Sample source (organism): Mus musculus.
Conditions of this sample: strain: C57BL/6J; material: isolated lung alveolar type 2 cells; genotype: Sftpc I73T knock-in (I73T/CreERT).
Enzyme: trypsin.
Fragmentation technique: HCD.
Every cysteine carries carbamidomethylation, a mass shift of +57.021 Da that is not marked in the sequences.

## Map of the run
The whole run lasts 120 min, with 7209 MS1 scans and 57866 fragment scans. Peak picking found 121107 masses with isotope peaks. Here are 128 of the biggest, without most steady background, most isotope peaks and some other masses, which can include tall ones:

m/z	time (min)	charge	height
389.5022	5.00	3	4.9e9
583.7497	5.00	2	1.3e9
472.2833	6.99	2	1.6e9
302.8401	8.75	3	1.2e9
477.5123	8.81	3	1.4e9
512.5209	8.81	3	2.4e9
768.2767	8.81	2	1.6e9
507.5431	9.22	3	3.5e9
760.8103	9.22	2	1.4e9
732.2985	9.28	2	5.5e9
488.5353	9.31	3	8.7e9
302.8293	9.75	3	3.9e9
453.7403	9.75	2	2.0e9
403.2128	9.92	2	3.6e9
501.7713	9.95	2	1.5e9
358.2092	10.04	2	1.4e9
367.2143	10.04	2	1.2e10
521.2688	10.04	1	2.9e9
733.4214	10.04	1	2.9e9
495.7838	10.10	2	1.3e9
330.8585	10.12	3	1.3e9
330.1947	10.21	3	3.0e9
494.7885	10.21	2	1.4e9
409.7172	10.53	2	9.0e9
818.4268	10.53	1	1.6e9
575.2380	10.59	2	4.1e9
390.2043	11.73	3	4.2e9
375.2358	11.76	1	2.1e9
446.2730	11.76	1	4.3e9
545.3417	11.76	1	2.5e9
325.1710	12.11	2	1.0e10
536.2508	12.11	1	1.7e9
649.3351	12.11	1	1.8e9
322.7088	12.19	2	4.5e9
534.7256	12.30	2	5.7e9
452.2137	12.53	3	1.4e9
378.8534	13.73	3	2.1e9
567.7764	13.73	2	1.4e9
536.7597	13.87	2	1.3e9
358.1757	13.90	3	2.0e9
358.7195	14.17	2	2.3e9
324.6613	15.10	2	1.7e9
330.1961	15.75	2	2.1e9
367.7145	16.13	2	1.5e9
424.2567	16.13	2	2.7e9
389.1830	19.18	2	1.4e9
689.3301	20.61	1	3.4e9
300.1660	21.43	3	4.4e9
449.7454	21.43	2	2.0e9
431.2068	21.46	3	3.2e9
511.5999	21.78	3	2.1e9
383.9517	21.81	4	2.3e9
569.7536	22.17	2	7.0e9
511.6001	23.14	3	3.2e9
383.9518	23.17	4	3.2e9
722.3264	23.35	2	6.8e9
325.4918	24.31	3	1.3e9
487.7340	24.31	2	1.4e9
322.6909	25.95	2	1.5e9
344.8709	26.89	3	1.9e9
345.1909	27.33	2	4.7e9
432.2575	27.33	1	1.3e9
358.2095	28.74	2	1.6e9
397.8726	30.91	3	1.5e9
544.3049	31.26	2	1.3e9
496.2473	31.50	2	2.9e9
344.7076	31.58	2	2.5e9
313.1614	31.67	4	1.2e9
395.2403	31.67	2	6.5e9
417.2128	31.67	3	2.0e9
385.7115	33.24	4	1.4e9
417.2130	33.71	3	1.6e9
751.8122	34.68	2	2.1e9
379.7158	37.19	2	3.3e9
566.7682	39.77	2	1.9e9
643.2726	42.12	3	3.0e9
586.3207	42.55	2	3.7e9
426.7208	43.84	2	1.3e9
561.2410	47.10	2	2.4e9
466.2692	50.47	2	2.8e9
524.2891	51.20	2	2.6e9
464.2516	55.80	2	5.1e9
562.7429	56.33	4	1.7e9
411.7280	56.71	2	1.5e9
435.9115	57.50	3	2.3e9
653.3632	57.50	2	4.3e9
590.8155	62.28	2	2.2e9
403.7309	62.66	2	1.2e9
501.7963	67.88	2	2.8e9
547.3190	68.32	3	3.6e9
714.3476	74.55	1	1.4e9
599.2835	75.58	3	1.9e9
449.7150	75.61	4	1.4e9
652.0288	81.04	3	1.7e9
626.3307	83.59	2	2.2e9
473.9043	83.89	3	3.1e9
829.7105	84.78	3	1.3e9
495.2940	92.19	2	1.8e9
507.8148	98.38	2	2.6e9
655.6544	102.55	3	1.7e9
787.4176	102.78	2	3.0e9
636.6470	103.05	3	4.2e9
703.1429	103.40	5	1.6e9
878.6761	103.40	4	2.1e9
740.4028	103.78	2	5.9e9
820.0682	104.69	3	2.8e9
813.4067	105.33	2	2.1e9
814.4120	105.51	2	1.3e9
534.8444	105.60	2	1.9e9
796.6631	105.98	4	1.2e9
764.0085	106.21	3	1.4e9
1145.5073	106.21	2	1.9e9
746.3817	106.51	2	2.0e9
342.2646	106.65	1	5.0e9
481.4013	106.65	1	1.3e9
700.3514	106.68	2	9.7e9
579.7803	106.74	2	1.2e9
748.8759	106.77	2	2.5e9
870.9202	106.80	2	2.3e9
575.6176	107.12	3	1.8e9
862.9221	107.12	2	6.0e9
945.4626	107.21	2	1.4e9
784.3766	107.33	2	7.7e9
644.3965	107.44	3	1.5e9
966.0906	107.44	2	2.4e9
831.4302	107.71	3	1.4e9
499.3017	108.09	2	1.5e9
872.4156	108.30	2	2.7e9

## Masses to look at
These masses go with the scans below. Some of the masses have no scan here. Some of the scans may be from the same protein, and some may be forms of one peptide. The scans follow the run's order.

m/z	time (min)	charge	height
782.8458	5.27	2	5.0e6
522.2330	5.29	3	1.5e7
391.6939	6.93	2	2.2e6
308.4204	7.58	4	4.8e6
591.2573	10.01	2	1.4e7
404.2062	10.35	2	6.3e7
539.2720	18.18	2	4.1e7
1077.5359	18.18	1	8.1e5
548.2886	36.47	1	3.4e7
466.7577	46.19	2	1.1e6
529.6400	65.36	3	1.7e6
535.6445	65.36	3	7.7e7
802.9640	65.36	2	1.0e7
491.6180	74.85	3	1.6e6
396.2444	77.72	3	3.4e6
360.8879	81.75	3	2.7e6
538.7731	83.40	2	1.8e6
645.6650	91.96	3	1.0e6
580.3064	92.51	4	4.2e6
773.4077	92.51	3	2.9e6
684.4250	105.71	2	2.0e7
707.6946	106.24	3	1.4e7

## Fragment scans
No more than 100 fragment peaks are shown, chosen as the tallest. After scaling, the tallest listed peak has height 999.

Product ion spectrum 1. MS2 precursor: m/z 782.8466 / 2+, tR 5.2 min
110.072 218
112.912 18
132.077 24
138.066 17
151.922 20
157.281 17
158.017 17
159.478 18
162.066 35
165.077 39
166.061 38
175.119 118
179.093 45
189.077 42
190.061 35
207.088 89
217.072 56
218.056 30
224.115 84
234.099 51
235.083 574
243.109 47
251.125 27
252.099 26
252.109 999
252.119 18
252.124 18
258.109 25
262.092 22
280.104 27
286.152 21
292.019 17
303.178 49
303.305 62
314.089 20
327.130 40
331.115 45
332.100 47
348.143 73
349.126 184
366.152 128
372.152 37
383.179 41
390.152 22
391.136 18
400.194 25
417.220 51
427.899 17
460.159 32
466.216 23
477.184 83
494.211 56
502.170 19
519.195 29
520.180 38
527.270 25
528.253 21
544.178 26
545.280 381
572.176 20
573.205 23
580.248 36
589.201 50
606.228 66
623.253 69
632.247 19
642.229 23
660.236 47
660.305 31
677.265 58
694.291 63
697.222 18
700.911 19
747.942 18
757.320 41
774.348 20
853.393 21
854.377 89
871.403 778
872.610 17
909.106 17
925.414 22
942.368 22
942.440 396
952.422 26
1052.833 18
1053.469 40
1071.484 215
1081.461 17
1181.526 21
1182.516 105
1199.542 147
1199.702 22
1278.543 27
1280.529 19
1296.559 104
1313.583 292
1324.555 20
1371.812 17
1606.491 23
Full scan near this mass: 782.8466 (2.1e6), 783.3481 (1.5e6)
Top candidate: NHNQEAPNDQNQR
Confidence: 99%
Labelled peaks:
110.072: immonium H
175.119: y1
224.115: a2
234.099: b2-H2O
235.083: b2-NH3
243.109: int NQ
252.109: b2
258.109: int QE
286.152: y2-NH3
303.178: y2
327.130: int PND
348.143: b3-H2O
349.126: b3-NH3
366.152: b3
372.152: int NQE
400.194: y3-NH3
417.220: y3
466.216: a4
477.184: b4-NH3
494.211: b4
527.270: y4-H2O
528.253: y4-NH3
545.280: y4
606.228: b5-NH3
623.253: b5
660.305: y5
677.265: b6-NH3
694.291: b6
757.320: y6-NH3
774.348: y6
853.393: y7-H2O
854.377: y7-NH3
871.403: y7
925.414: y8-NH3
942.440: y8
1053.469: y9-H2O
1071.484: y9
1181.526: y10-H2O
1182.516: y10-NH3
1199.542: y10
1296.559: y11-NH3
1313.583: y11

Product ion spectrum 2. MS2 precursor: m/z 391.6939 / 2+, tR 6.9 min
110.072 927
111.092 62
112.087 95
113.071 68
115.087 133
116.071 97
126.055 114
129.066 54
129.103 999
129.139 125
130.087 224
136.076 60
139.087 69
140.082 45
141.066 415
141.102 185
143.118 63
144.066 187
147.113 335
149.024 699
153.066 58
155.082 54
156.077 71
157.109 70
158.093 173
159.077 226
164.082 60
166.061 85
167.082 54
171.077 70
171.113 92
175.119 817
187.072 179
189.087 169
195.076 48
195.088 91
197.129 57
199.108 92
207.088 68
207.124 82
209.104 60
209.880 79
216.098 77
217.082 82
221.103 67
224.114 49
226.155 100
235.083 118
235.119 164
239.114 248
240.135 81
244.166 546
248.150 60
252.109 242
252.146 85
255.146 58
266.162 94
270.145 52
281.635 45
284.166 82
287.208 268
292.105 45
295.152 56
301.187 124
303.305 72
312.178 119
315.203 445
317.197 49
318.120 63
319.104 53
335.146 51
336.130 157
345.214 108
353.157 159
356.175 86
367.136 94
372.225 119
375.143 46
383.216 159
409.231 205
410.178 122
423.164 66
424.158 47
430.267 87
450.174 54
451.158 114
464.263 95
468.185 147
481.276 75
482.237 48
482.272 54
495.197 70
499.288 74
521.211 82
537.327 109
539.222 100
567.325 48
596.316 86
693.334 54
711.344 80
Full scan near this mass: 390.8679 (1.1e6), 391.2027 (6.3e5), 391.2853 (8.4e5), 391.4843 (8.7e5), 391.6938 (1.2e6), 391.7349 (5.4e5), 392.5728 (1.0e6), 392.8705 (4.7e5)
Top candidate: SQHDAPK
Confidence: 95%
Labelled peaks:
110.072: immonium H
129.103: y1-H2O
130.087: y1-NH3
147.113: y1
216.098: b2
226.155: y2-H2O
244.166: y2
315.203: y3
335.146: b3-H2O
336.130: b3-NH3
353.157: b3
450.174: b4-H2O
451.158: b4-NH3
468.185: b4
521.211: b5-H2O
539.222: b5

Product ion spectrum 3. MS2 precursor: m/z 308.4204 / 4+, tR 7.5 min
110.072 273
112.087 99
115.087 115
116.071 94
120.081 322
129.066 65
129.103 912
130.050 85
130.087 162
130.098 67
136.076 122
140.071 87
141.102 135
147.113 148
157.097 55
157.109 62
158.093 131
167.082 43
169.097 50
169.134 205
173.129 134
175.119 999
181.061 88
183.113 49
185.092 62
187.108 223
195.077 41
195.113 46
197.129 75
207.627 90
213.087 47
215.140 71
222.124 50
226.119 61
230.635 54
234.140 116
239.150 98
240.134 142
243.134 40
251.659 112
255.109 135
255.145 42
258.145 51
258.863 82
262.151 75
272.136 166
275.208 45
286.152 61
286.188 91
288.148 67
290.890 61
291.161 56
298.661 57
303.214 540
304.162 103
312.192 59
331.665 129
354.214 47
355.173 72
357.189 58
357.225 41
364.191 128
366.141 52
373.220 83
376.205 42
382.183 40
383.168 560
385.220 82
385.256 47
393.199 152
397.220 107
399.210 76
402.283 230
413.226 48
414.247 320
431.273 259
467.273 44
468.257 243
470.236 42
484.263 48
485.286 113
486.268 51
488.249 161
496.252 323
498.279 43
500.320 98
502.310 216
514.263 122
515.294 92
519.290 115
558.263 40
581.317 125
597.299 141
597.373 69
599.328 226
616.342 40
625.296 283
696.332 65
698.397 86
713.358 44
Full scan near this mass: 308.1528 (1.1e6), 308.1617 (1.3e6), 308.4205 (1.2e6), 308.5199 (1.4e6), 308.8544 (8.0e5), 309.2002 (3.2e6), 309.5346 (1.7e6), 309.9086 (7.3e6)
Top candidate: no confident match

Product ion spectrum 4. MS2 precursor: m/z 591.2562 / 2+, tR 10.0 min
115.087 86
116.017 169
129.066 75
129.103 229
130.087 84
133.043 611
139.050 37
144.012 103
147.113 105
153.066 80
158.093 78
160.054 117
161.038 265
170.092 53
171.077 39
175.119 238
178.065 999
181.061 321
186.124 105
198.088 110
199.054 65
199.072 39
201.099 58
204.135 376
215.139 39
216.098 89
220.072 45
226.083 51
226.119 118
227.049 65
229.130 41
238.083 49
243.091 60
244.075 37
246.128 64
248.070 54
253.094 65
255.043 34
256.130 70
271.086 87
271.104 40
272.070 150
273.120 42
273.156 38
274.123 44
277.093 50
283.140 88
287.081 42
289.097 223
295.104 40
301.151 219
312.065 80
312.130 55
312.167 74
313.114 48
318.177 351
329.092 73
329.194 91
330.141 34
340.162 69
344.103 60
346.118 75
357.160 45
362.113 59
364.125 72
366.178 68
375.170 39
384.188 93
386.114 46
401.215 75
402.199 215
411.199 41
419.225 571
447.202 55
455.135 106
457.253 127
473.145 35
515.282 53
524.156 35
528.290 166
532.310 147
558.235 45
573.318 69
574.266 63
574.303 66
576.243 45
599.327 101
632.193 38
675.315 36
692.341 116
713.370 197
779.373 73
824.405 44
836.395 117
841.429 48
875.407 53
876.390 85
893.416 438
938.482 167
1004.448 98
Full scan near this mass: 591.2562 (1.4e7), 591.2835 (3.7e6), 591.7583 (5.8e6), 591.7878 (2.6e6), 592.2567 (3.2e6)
Top candidate: CQGGSCITNGK
Confidence: 99%
Labelled peaks:
129.103: y1-H2O
130.087: y1-NH3
133.043: a1
147.113: y1
186.124: y2-H2O
198.088: int TN-H2O
204.135: y2
215.139: int IT
216.098: int TN
246.128: int CI-CO
248.070: int SC
271.086: b2-H2O
272.070: b2-NH3
273.120: int TNG
274.123: int CI
289.097: b2
301.151: y3-NH3
318.177: y3
329.092: b3-NH3
330.141: int QGGS
346.118: b3
357.160: int CIT-H2O
362.113: int GGSC
375.170: int CIT
386.114: b4-NH3
401.215: y4-H2O
402.199: y4-NH3
419.225: y4
473.145: b5-NH3
515.282: y5-NH3
532.310: y5
632.193: b6-H2O
675.315: y6-NH3
692.341: y6
779.373: y7
836.395: y8
875.407: y9-H2O
876.390: y9-NH3
893.416: y9
1004.448: y10-NH3
Probably co-isolated: NEPQNAAGAPGR [z=2] - y1 175.119, y3 329.194, y5 457.253, y6 528.290, y7 599.327, y8 713.370, y9 841.429, y10 938.482

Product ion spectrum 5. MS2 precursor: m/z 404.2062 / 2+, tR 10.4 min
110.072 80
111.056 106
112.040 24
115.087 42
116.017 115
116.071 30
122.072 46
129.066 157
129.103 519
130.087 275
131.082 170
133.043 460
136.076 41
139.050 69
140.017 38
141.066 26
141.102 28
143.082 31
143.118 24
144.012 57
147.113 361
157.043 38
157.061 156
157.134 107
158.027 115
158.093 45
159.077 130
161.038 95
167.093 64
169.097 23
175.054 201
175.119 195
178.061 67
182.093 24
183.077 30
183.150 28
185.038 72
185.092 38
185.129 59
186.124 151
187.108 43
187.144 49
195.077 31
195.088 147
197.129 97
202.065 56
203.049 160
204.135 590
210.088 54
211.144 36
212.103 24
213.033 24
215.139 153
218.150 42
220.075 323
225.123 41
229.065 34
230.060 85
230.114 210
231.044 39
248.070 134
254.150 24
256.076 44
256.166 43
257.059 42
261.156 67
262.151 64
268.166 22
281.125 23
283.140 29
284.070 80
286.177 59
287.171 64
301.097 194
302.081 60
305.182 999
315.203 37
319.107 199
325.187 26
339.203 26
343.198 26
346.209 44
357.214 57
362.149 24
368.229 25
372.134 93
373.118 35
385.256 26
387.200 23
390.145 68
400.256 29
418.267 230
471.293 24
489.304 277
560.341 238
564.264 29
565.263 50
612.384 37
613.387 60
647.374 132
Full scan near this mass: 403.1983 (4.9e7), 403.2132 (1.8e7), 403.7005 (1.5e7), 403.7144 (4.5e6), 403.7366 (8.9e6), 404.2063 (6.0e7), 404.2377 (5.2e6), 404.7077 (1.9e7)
Top candidate: CSAAITGK
Confidence: 99%
Labelled peaks:
115.087: int AA-CO
129.103: y1-H2O
130.087: y1-NH3
131.082: int SA-CO
133.043: a1
141.066: int SA-H2O
143.082: int AA
147.113: y1
157.134: int AI-CO
159.077: int SA
185.129: int AI
186.124: y2-H2O
187.108: y2-NH3
187.144: int IT-CO
197.129: int IT-H2O
204.135: y2
212.103: int SAA-H2O
215.139: int IT
220.075: a2
230.060: b2-H2O
230.114: int SAA
248.070: b2
256.166: int AAI
268.166: int AIT-H2O
286.177: int AIT
287.171: y3-H2O
301.097: b3-H2O
305.182: y3
319.107: b3
343.198: int SAAI
357.214: int AAIT
362.149: a4
372.134: b4-H2O
390.145: b4
400.256: y4-H2O
418.267: y4
471.293: y5-H2O
489.304: y5
560.341: y6
647.374: y7

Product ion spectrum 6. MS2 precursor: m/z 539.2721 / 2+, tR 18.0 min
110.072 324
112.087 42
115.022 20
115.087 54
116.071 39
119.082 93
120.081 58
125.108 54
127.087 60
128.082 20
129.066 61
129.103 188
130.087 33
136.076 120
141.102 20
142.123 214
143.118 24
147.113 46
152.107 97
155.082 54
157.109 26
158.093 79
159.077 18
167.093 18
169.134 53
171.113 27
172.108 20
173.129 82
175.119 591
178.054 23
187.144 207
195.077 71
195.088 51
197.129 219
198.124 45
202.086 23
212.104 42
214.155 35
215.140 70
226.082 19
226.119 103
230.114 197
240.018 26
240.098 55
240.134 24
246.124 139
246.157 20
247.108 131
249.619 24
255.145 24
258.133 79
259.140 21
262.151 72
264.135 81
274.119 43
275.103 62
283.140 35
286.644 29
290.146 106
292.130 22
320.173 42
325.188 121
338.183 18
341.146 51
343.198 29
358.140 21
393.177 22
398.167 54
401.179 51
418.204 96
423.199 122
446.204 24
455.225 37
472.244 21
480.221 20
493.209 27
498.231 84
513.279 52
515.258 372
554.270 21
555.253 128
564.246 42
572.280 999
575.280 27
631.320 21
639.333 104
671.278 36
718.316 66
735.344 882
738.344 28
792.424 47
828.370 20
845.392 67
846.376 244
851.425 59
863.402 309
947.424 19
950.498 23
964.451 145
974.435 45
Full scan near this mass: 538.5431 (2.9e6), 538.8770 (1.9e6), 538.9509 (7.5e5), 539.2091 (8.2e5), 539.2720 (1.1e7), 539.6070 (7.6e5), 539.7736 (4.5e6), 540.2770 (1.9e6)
Top candidate: LTQYGPQDR
Confidence: 99%
Labelled peaks:
112.087: immonium R-NH3
127.087: int GP-CO
136.076: immonium Y
155.082: int GP
157.109: y1-H2O
158.093: y1-NH3
175.119: y1
187.144: a2
197.129: b2-H2O
198.124: int PQ-CO
212.104: int TQ-H2O
215.140: b2
226.119: int PQ
230.114: int TQ
249.619: y4-NH3²⁺
258.133: y4²⁺
264.135: int QY-CO
283.140: int GPQ
286.644: y5²⁺
290.146: y2
292.130: int QY
325.188: b3-H2O
341.146: int PQD
343.198: b3
393.177: int TQY
398.167: int GPQD
401.179: y3-NH3
418.204: y3
423.199: y7-H2O²⁺
446.204: int QYGP
498.231: y4-NH3
515.258: y4
554.270: y5-H2O
555.253: y5-NH3
572.280: y5
718.316: y6-NH3
735.344: y6
845.392: y7-H2O
846.376: y7-NH3
863.402: y7
947.424: y8-NH3
964.451: y8

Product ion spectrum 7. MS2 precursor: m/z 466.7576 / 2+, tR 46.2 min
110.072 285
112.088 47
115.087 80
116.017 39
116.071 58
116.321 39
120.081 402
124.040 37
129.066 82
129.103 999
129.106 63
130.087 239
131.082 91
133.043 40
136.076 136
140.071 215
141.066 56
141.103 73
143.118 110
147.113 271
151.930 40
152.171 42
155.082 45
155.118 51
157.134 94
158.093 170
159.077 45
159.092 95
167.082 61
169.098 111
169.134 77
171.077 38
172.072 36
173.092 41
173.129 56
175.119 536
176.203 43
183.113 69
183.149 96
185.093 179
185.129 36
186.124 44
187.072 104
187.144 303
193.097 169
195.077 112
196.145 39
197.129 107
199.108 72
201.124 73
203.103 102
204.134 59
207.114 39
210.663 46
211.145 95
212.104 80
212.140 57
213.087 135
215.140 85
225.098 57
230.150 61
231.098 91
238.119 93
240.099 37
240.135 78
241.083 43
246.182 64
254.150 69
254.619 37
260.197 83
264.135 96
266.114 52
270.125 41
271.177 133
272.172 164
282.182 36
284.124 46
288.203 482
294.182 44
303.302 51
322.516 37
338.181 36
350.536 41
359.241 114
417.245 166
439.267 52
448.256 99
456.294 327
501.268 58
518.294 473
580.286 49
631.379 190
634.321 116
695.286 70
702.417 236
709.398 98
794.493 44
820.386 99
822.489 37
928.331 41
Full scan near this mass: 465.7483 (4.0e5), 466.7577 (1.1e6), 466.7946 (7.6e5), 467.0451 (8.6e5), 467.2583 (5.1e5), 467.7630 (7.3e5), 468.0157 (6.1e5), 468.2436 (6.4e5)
Top candidate: ETALTELR
Confidence: 99%
Labelled peaks:
112.088: immonium R-NH3
158.093: y1-NH3
175.119: y1
203.103: a2
213.087: b2-H2O
231.098: b2
271.177: y2-NH3
284.124: b3-H2O
288.203: y2
417.245: y3
501.268: y4-NH3
518.294: y4
631.379: y5
702.417: y6

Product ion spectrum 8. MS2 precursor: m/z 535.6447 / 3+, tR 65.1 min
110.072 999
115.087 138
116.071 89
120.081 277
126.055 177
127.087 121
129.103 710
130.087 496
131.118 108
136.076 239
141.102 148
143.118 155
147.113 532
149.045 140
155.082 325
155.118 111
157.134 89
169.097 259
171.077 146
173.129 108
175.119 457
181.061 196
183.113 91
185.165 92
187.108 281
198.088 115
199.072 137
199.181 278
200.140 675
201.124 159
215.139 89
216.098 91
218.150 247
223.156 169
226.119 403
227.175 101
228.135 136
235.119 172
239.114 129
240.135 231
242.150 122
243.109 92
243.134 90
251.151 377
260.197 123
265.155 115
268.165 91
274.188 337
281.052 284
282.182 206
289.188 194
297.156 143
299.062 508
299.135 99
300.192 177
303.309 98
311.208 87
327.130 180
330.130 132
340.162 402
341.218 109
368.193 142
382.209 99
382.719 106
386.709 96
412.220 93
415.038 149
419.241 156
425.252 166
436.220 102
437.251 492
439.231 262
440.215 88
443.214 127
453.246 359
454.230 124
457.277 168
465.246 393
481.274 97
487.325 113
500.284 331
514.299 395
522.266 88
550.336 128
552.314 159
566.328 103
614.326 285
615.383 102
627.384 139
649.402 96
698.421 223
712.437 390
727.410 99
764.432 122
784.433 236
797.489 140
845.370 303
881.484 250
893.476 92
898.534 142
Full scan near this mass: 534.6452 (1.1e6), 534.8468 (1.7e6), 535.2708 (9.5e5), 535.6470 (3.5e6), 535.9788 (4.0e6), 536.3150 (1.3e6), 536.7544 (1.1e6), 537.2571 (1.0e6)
Top candidate: QSGAIIHTVALGPAAAK
Confidence: 99%
Labelled peaks:
110.072: immonium H
129.103: y1-H2O
130.087: y1-NH3
147.113: y1
198.088: b2-H2O
199.072: b2-NH3
200.140: y2-H2O
201.124: y2-NH3
216.098: b2
218.150: y2
226.119: int GPA
240.135: int PAA
242.150: int GAI
268.165: int LGP
289.188: y3
297.156: int GPAA
327.130: b4-NH3
341.218: int VALG
439.231: b5-H2O
440.215: b5-NH3
457.277: y5
514.299: y6
552.314: b6-H2O
566.328: y12-NH3²⁺
627.384: y7
698.421: y8
797.489: y9
898.534: y10
Probably co-isolated: IIEEAPAPGINPEVR [z=3] - y1 175.119, b2 227.175, y2 274.188, y4 500.284, y5 614.326, y6 727.410, y7 784.433, y8 881.484

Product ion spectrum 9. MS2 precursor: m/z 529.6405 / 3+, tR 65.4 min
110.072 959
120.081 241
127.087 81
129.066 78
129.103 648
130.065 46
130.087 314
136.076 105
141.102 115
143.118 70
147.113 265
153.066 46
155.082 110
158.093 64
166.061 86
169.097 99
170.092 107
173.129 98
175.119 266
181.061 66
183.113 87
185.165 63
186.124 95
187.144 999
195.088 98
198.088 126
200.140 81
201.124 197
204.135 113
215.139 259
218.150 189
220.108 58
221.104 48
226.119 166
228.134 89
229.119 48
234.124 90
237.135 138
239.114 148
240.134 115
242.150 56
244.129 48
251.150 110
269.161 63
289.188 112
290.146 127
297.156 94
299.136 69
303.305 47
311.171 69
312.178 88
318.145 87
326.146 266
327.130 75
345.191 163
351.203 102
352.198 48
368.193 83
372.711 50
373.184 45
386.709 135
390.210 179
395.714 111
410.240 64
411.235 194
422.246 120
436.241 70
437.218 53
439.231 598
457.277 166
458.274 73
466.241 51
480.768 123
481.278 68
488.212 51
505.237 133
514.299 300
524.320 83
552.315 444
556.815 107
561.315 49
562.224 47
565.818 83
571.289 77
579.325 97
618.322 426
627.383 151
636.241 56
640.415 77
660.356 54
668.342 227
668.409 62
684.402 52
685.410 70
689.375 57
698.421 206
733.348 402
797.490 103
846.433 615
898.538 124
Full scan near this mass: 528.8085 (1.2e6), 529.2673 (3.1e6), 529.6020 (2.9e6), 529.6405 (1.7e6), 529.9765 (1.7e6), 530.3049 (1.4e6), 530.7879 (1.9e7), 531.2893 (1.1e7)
Relative to scan 8, this peptide measures about 18.01 Da lighter. Recurring here: that scan's y2, y3, y5, y6, y7, y8, y9 and y10. Shifted by that mass: scan 8's b2 to 198.088.
Top candidate: QS(-18.01)GAIIHTVALGPAAAK
Confidence: 50%
Not ruled out: QSGAIIHT(-18.01)VALGPAAAK 10%
These differ only in where the modification sits.
Labelled peaks (best match):
110.072: immonium H
129.103: y1-H2O
130.087: y1-NH3
147.113: y1
170.092: a2
181.061: b2-NH3
198.088: b2
200.140: y2-H2O
201.124: y2-NH3
218.150: y2
226.119: int GPA
240.134: int PAA
242.150: int GAI
289.188: y3
297.156: int GPAA
311.171: int S(-18.01)GAI
326.146: b4
345.191: b7²⁺
352.198: int IHT
386.709: b8-H2O²⁺
395.714: b8²⁺
411.235: a5
436.241: b9-H2O²⁺
439.231: b5
457.277: y5
480.768: b10²⁺
514.299: y6
524.320: a6
552.315: b6
556.815: b12-H2O²⁺
565.818: b12²⁺
627.383: y7
689.375: b7
698.421: y8
797.490: y9
898.538: y10

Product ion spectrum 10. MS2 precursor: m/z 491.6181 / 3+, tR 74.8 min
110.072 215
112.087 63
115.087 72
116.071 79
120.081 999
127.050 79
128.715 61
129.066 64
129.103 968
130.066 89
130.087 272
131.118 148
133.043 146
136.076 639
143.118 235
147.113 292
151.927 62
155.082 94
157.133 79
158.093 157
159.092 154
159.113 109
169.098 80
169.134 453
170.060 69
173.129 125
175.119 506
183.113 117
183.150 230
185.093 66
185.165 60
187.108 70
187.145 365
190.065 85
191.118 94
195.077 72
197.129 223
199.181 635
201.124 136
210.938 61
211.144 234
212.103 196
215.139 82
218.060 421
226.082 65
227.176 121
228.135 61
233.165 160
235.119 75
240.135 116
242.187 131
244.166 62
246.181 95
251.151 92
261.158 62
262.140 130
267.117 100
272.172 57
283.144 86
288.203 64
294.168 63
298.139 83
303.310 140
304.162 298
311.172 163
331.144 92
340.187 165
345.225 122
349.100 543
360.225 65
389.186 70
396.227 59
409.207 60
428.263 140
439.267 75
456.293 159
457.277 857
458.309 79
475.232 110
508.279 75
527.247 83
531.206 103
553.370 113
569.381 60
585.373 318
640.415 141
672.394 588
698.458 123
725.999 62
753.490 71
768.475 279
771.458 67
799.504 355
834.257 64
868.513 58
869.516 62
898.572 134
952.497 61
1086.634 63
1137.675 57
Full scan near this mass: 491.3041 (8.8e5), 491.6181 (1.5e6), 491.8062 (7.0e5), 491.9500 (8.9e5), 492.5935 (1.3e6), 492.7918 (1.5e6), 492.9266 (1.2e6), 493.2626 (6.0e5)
Top candidate: ILCGMVTIKPNVK
Confidence: 99%
Labelled peaks:
129.103: y1-H2O
130.087: y1-NH3
133.043: immonium C(cam)
147.113: y1
199.181: a2
227.176: b2
246.181: y2
360.225: y3
439.267: y4-H2O
457.277: y4
585.373: y5
698.458: y6
799.504: y7
898.572: y8
1086.634: y10

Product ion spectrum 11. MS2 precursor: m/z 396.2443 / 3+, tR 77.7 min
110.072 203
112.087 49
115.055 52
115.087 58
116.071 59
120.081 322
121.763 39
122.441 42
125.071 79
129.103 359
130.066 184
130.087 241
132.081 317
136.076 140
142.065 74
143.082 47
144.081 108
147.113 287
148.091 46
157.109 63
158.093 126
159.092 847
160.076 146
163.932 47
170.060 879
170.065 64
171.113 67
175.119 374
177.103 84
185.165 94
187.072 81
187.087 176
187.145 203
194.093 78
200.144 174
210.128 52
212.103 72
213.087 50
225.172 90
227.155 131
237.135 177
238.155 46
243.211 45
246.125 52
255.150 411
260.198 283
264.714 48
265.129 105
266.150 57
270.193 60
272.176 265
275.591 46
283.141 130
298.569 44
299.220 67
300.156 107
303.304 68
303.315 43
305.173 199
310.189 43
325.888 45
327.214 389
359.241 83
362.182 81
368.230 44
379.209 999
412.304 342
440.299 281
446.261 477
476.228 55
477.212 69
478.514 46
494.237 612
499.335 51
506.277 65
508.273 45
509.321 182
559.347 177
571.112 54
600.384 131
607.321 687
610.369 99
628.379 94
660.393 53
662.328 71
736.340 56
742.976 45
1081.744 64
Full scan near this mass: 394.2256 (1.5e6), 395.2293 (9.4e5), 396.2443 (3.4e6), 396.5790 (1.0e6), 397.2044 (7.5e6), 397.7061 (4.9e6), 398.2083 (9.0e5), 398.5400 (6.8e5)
Top candidate: RLGLSTLGELK
Confidence: 99%
Labelled peaks:
112.087: immonium R-NH3
129.103: y1-H2O
130.087: y1-NH3
147.113: y1
260.198: y2
270.193: b2
299.220: a3
310.189: b3-NH3
327.214: b3
412.304: a4
440.299: b4
446.261: y4
509.321: b5-H2O
559.347: y5
600.384: a6
610.369: b6-H2O
628.379: b6
660.393: y6

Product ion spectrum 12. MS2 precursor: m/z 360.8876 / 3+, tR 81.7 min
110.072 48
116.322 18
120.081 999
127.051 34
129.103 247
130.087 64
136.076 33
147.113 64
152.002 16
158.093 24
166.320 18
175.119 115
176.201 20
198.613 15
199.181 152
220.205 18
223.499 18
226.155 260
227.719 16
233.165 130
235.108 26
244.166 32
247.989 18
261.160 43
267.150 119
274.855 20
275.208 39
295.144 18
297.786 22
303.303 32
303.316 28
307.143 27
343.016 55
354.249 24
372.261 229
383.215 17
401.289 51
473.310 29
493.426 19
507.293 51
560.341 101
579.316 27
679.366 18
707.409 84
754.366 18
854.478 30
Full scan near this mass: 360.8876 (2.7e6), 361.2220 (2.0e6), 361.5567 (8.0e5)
Top candidate: ILFFSTPKK
Confidence: 99%
Labelled peaks:
120.081: immonium F
129.103: y1-H2O
130.087: y1-NH3
147.113: y1
199.181: a2
226.155: int PK
233.165: int LF-CO
235.108: int FS
261.160: int LF
267.150: int FF-CO
275.208: y2
295.144: int FF
354.249: y3-H2O
372.261: y3
473.310: y4
560.341: y5
707.409: y6
854.478: y7

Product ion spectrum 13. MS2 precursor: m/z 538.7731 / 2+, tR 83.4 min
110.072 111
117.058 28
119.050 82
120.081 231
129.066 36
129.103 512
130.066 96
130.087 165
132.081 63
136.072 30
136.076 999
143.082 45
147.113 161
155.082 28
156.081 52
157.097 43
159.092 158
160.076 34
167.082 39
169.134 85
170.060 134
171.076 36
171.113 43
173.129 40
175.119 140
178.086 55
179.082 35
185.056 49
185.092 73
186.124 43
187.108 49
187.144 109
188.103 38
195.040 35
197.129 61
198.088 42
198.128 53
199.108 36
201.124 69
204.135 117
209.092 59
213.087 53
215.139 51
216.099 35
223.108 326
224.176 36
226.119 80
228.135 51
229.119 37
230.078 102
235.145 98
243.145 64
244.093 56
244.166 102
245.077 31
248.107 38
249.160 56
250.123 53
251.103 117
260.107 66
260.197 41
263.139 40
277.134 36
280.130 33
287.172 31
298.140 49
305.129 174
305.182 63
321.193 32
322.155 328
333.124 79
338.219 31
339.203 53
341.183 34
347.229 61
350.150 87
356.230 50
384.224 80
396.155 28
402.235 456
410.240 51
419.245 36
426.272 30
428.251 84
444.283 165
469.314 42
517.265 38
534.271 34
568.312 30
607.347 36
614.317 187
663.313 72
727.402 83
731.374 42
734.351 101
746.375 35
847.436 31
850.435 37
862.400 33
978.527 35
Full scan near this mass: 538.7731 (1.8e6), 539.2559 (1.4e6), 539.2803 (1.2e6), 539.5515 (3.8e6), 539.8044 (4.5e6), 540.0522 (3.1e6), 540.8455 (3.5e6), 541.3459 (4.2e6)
Top candidate: WYIPDPTGK
Confidence: 90%
Labelled peaks:
129.103: y1-H2O
130.087: y1-NH3
136.076: immonium Y
147.113: y1
159.092: immonium W
186.124: y2-H2O
187.108: y2-NH3
204.135: y2
287.172: y3-H2O
305.182: y3
322.155: a2
350.150: b2
384.224: y4-H2O
402.235: y4
517.265: y5
614.317: y6
727.402: y7

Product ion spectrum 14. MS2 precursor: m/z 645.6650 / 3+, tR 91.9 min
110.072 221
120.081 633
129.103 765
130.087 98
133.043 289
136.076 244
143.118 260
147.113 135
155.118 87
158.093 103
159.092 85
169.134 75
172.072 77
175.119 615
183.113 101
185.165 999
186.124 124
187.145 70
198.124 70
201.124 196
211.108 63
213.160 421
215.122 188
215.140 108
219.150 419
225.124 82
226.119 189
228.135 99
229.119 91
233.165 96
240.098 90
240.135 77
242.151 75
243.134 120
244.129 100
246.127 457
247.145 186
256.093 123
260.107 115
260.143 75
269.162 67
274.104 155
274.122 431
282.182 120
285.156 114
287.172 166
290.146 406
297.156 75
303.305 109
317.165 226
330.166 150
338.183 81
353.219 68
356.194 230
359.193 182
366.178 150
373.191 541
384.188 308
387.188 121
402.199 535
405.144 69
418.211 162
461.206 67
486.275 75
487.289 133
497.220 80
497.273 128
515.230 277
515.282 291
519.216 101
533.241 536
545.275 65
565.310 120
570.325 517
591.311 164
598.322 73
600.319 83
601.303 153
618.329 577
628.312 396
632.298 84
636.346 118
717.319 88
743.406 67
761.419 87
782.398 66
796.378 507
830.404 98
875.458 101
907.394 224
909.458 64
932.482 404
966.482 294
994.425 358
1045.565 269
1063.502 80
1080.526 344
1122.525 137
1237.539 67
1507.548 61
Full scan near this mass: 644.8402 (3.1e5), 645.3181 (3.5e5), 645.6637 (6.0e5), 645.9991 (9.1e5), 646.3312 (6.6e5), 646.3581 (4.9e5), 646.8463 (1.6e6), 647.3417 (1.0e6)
Top candidate: IVCLVLDKSGSMLNDDR
Confidence: 99%
Labelled peaks:
133.043: immonium C(cam)
158.093: y1-NH3
175.119: y1
185.165: a2
213.160: b2
290.146: y2
373.191: b3
486.275: b4
519.216: y4
632.298: y5
907.394: y8
994.425: y9
1122.525: y10
1237.539: y11

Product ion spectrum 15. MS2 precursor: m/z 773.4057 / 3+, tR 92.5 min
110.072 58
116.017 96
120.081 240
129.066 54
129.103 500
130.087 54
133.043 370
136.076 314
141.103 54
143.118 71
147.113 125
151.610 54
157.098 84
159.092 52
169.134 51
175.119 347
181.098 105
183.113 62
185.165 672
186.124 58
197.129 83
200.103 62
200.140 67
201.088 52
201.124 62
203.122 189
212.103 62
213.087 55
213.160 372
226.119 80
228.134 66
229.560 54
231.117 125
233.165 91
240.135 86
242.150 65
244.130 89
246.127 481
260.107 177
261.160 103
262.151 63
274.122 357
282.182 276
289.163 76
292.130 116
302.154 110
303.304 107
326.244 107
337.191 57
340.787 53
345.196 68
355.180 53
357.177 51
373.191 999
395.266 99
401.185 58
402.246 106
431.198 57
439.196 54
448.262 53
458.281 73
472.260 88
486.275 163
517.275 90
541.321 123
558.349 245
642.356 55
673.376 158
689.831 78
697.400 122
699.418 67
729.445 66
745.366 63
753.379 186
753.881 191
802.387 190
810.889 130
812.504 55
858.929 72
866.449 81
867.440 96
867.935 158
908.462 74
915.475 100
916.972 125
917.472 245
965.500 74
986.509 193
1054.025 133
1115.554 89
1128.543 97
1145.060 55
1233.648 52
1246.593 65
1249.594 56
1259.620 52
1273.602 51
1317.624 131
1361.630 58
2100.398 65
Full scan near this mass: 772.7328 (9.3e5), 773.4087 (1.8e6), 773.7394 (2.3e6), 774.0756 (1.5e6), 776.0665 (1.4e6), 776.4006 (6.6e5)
Against scan 14, this peptide measures about 383.22 Da heavier. Shared peaks include that scan's b2, b3, b4 and y1. Moved by the same mass: scan 14's y2 to 673.376 (y5 here).
Top candidate: IVCLVLDKSGSMLNDDRLNR
Confidence: 99%
Labelled peaks:
133.043: immonium C(cam)
175.119: y1
185.165: a2
213.160: b2
289.163: y2
326.244: int LVL
337.191: y5²⁺
345.196: a3
355.180: b3-H2O
373.191: b3
402.246: y3
458.281: a4
472.260: int VCLV
486.275: b4
541.321: y4-NH3
558.349: y4
673.376: y5
753.379: y13²⁺
753.881: y13²⁺ iso1
802.387: y14-NH3²⁺
810.889: y14²⁺
858.929: y15-NH3²⁺
867.440: y15²⁺
867.935: y15²⁺ iso1
908.462: y16-NH3²⁺
916.972: y16²⁺
917.472: y16²⁺ iso1
1273.602: y11-NH3

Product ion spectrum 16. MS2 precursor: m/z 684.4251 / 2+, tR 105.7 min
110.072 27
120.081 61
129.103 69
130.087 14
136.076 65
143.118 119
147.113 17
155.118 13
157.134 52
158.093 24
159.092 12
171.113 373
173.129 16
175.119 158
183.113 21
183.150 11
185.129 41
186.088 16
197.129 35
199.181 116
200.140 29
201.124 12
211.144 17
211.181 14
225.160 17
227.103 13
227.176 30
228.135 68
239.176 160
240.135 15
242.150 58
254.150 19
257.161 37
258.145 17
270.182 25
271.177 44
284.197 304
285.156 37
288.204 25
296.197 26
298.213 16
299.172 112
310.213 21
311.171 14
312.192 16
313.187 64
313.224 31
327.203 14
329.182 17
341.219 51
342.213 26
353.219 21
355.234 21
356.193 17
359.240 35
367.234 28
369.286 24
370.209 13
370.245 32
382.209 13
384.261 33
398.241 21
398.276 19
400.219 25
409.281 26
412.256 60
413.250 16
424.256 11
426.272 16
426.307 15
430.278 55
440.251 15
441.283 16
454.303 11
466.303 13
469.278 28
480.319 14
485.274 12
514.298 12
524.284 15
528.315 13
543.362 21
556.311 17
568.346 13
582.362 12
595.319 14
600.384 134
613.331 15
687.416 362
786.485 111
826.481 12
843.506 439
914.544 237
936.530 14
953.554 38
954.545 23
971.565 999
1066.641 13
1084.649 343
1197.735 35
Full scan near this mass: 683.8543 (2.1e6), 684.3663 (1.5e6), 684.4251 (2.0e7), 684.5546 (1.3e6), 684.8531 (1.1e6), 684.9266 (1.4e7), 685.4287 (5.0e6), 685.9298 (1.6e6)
Top candidate: VAIIGAGVSGLAAIR
Confidence: 99%
Labelled peaks:
143.118: a2
157.134: int AI-CO
158.093: y1-NH3
171.113: b2
175.119: y1
185.129: int AI
186.088: int GAG
199.181: int II-CO
227.176: int II
228.135: int AGV
240.135: int SGL-H2O
242.150: int IGA
258.145: int SGL
271.177: y2-NH3
284.197: b3
285.156: int GAGV
288.204: y2
298.213: int AII
299.172: int IGAG
313.187: int GLAA
329.182: int SGLA
342.213: y3-NH3
355.234: int AIIG
359.240: y3
413.250: y4-NH3
426.307: a5
430.278: y4
454.303: b5
543.362: y5
582.362: b7
600.384: y6
687.416: y7
786.485: y8
826.481: y9-NH3
843.506: y9
914.544: y10
953.554: y11-H2O
954.545: y11-NH3
971.565: y11
1066.641: y12-H2O
1084.649: y12
1197.735: y13

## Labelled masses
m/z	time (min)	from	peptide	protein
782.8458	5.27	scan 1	NHNQEAPNDQNQR	Clca1
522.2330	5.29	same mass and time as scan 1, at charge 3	NHNQEAPNDQNQR	Clca1
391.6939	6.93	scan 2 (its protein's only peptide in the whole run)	SQHDAPK	Dhcr7 (rests on one peptide)
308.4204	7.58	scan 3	unknown	-
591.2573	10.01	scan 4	CQGGSCITNGK	Clca1
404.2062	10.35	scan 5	CSAAITGK	Clca1
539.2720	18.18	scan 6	LTQYGPQDR	Clca1
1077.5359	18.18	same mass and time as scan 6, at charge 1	LTQYGPQDR	Clca1
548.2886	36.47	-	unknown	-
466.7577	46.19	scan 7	ETALTELR	Pcnt
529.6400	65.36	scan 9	QS(-18.01)GAIIHTVALGPAAAK (uncertain)	Clca1, if the peptide is right
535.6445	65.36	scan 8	QSGAIIHTVALGPAAAK	Clca1
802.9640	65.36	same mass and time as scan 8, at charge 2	QSGAIIHTVALGPAAAK	Clca1
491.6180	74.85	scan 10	ILCGMVTIKPNVK	Fmo3
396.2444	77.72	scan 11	RLGLSTLGELK	Tpd52l2
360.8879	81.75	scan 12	ILFFSTPKK	Psmd8
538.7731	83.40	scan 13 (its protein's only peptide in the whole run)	WYIPDPTGK	Glt8d1 (rests on one peptide)
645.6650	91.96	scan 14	IVCLVLDKSGSMLNDDR	Clca1
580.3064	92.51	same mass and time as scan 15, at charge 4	IVCLVLDKSGSMLNDDRLNR	Clca1
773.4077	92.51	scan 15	IVCLVLDKSGSMLNDDRLNR	Clca1
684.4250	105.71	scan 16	VAIIGAGVSGLAAIR	Fmo3
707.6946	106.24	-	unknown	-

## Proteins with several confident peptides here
- Scans 1, 4, 5, 6, 8, 14 and 15: 7 peptides of Calcium-activated chloride channel regulator 1 (Clca1, Q9D7Z6). These scans cover residues 144-152, 187-194, 200-210, 255-267, 307-326 and 428-444 of its 913 residues. Scan 9 may belong here too.
- Scans 10 and 16: 2 peptides of Flavin-containing monooxygenase 3 (Fmo3, P97501). These scans cover residues 5-19 and 292-304 of its 534 residues.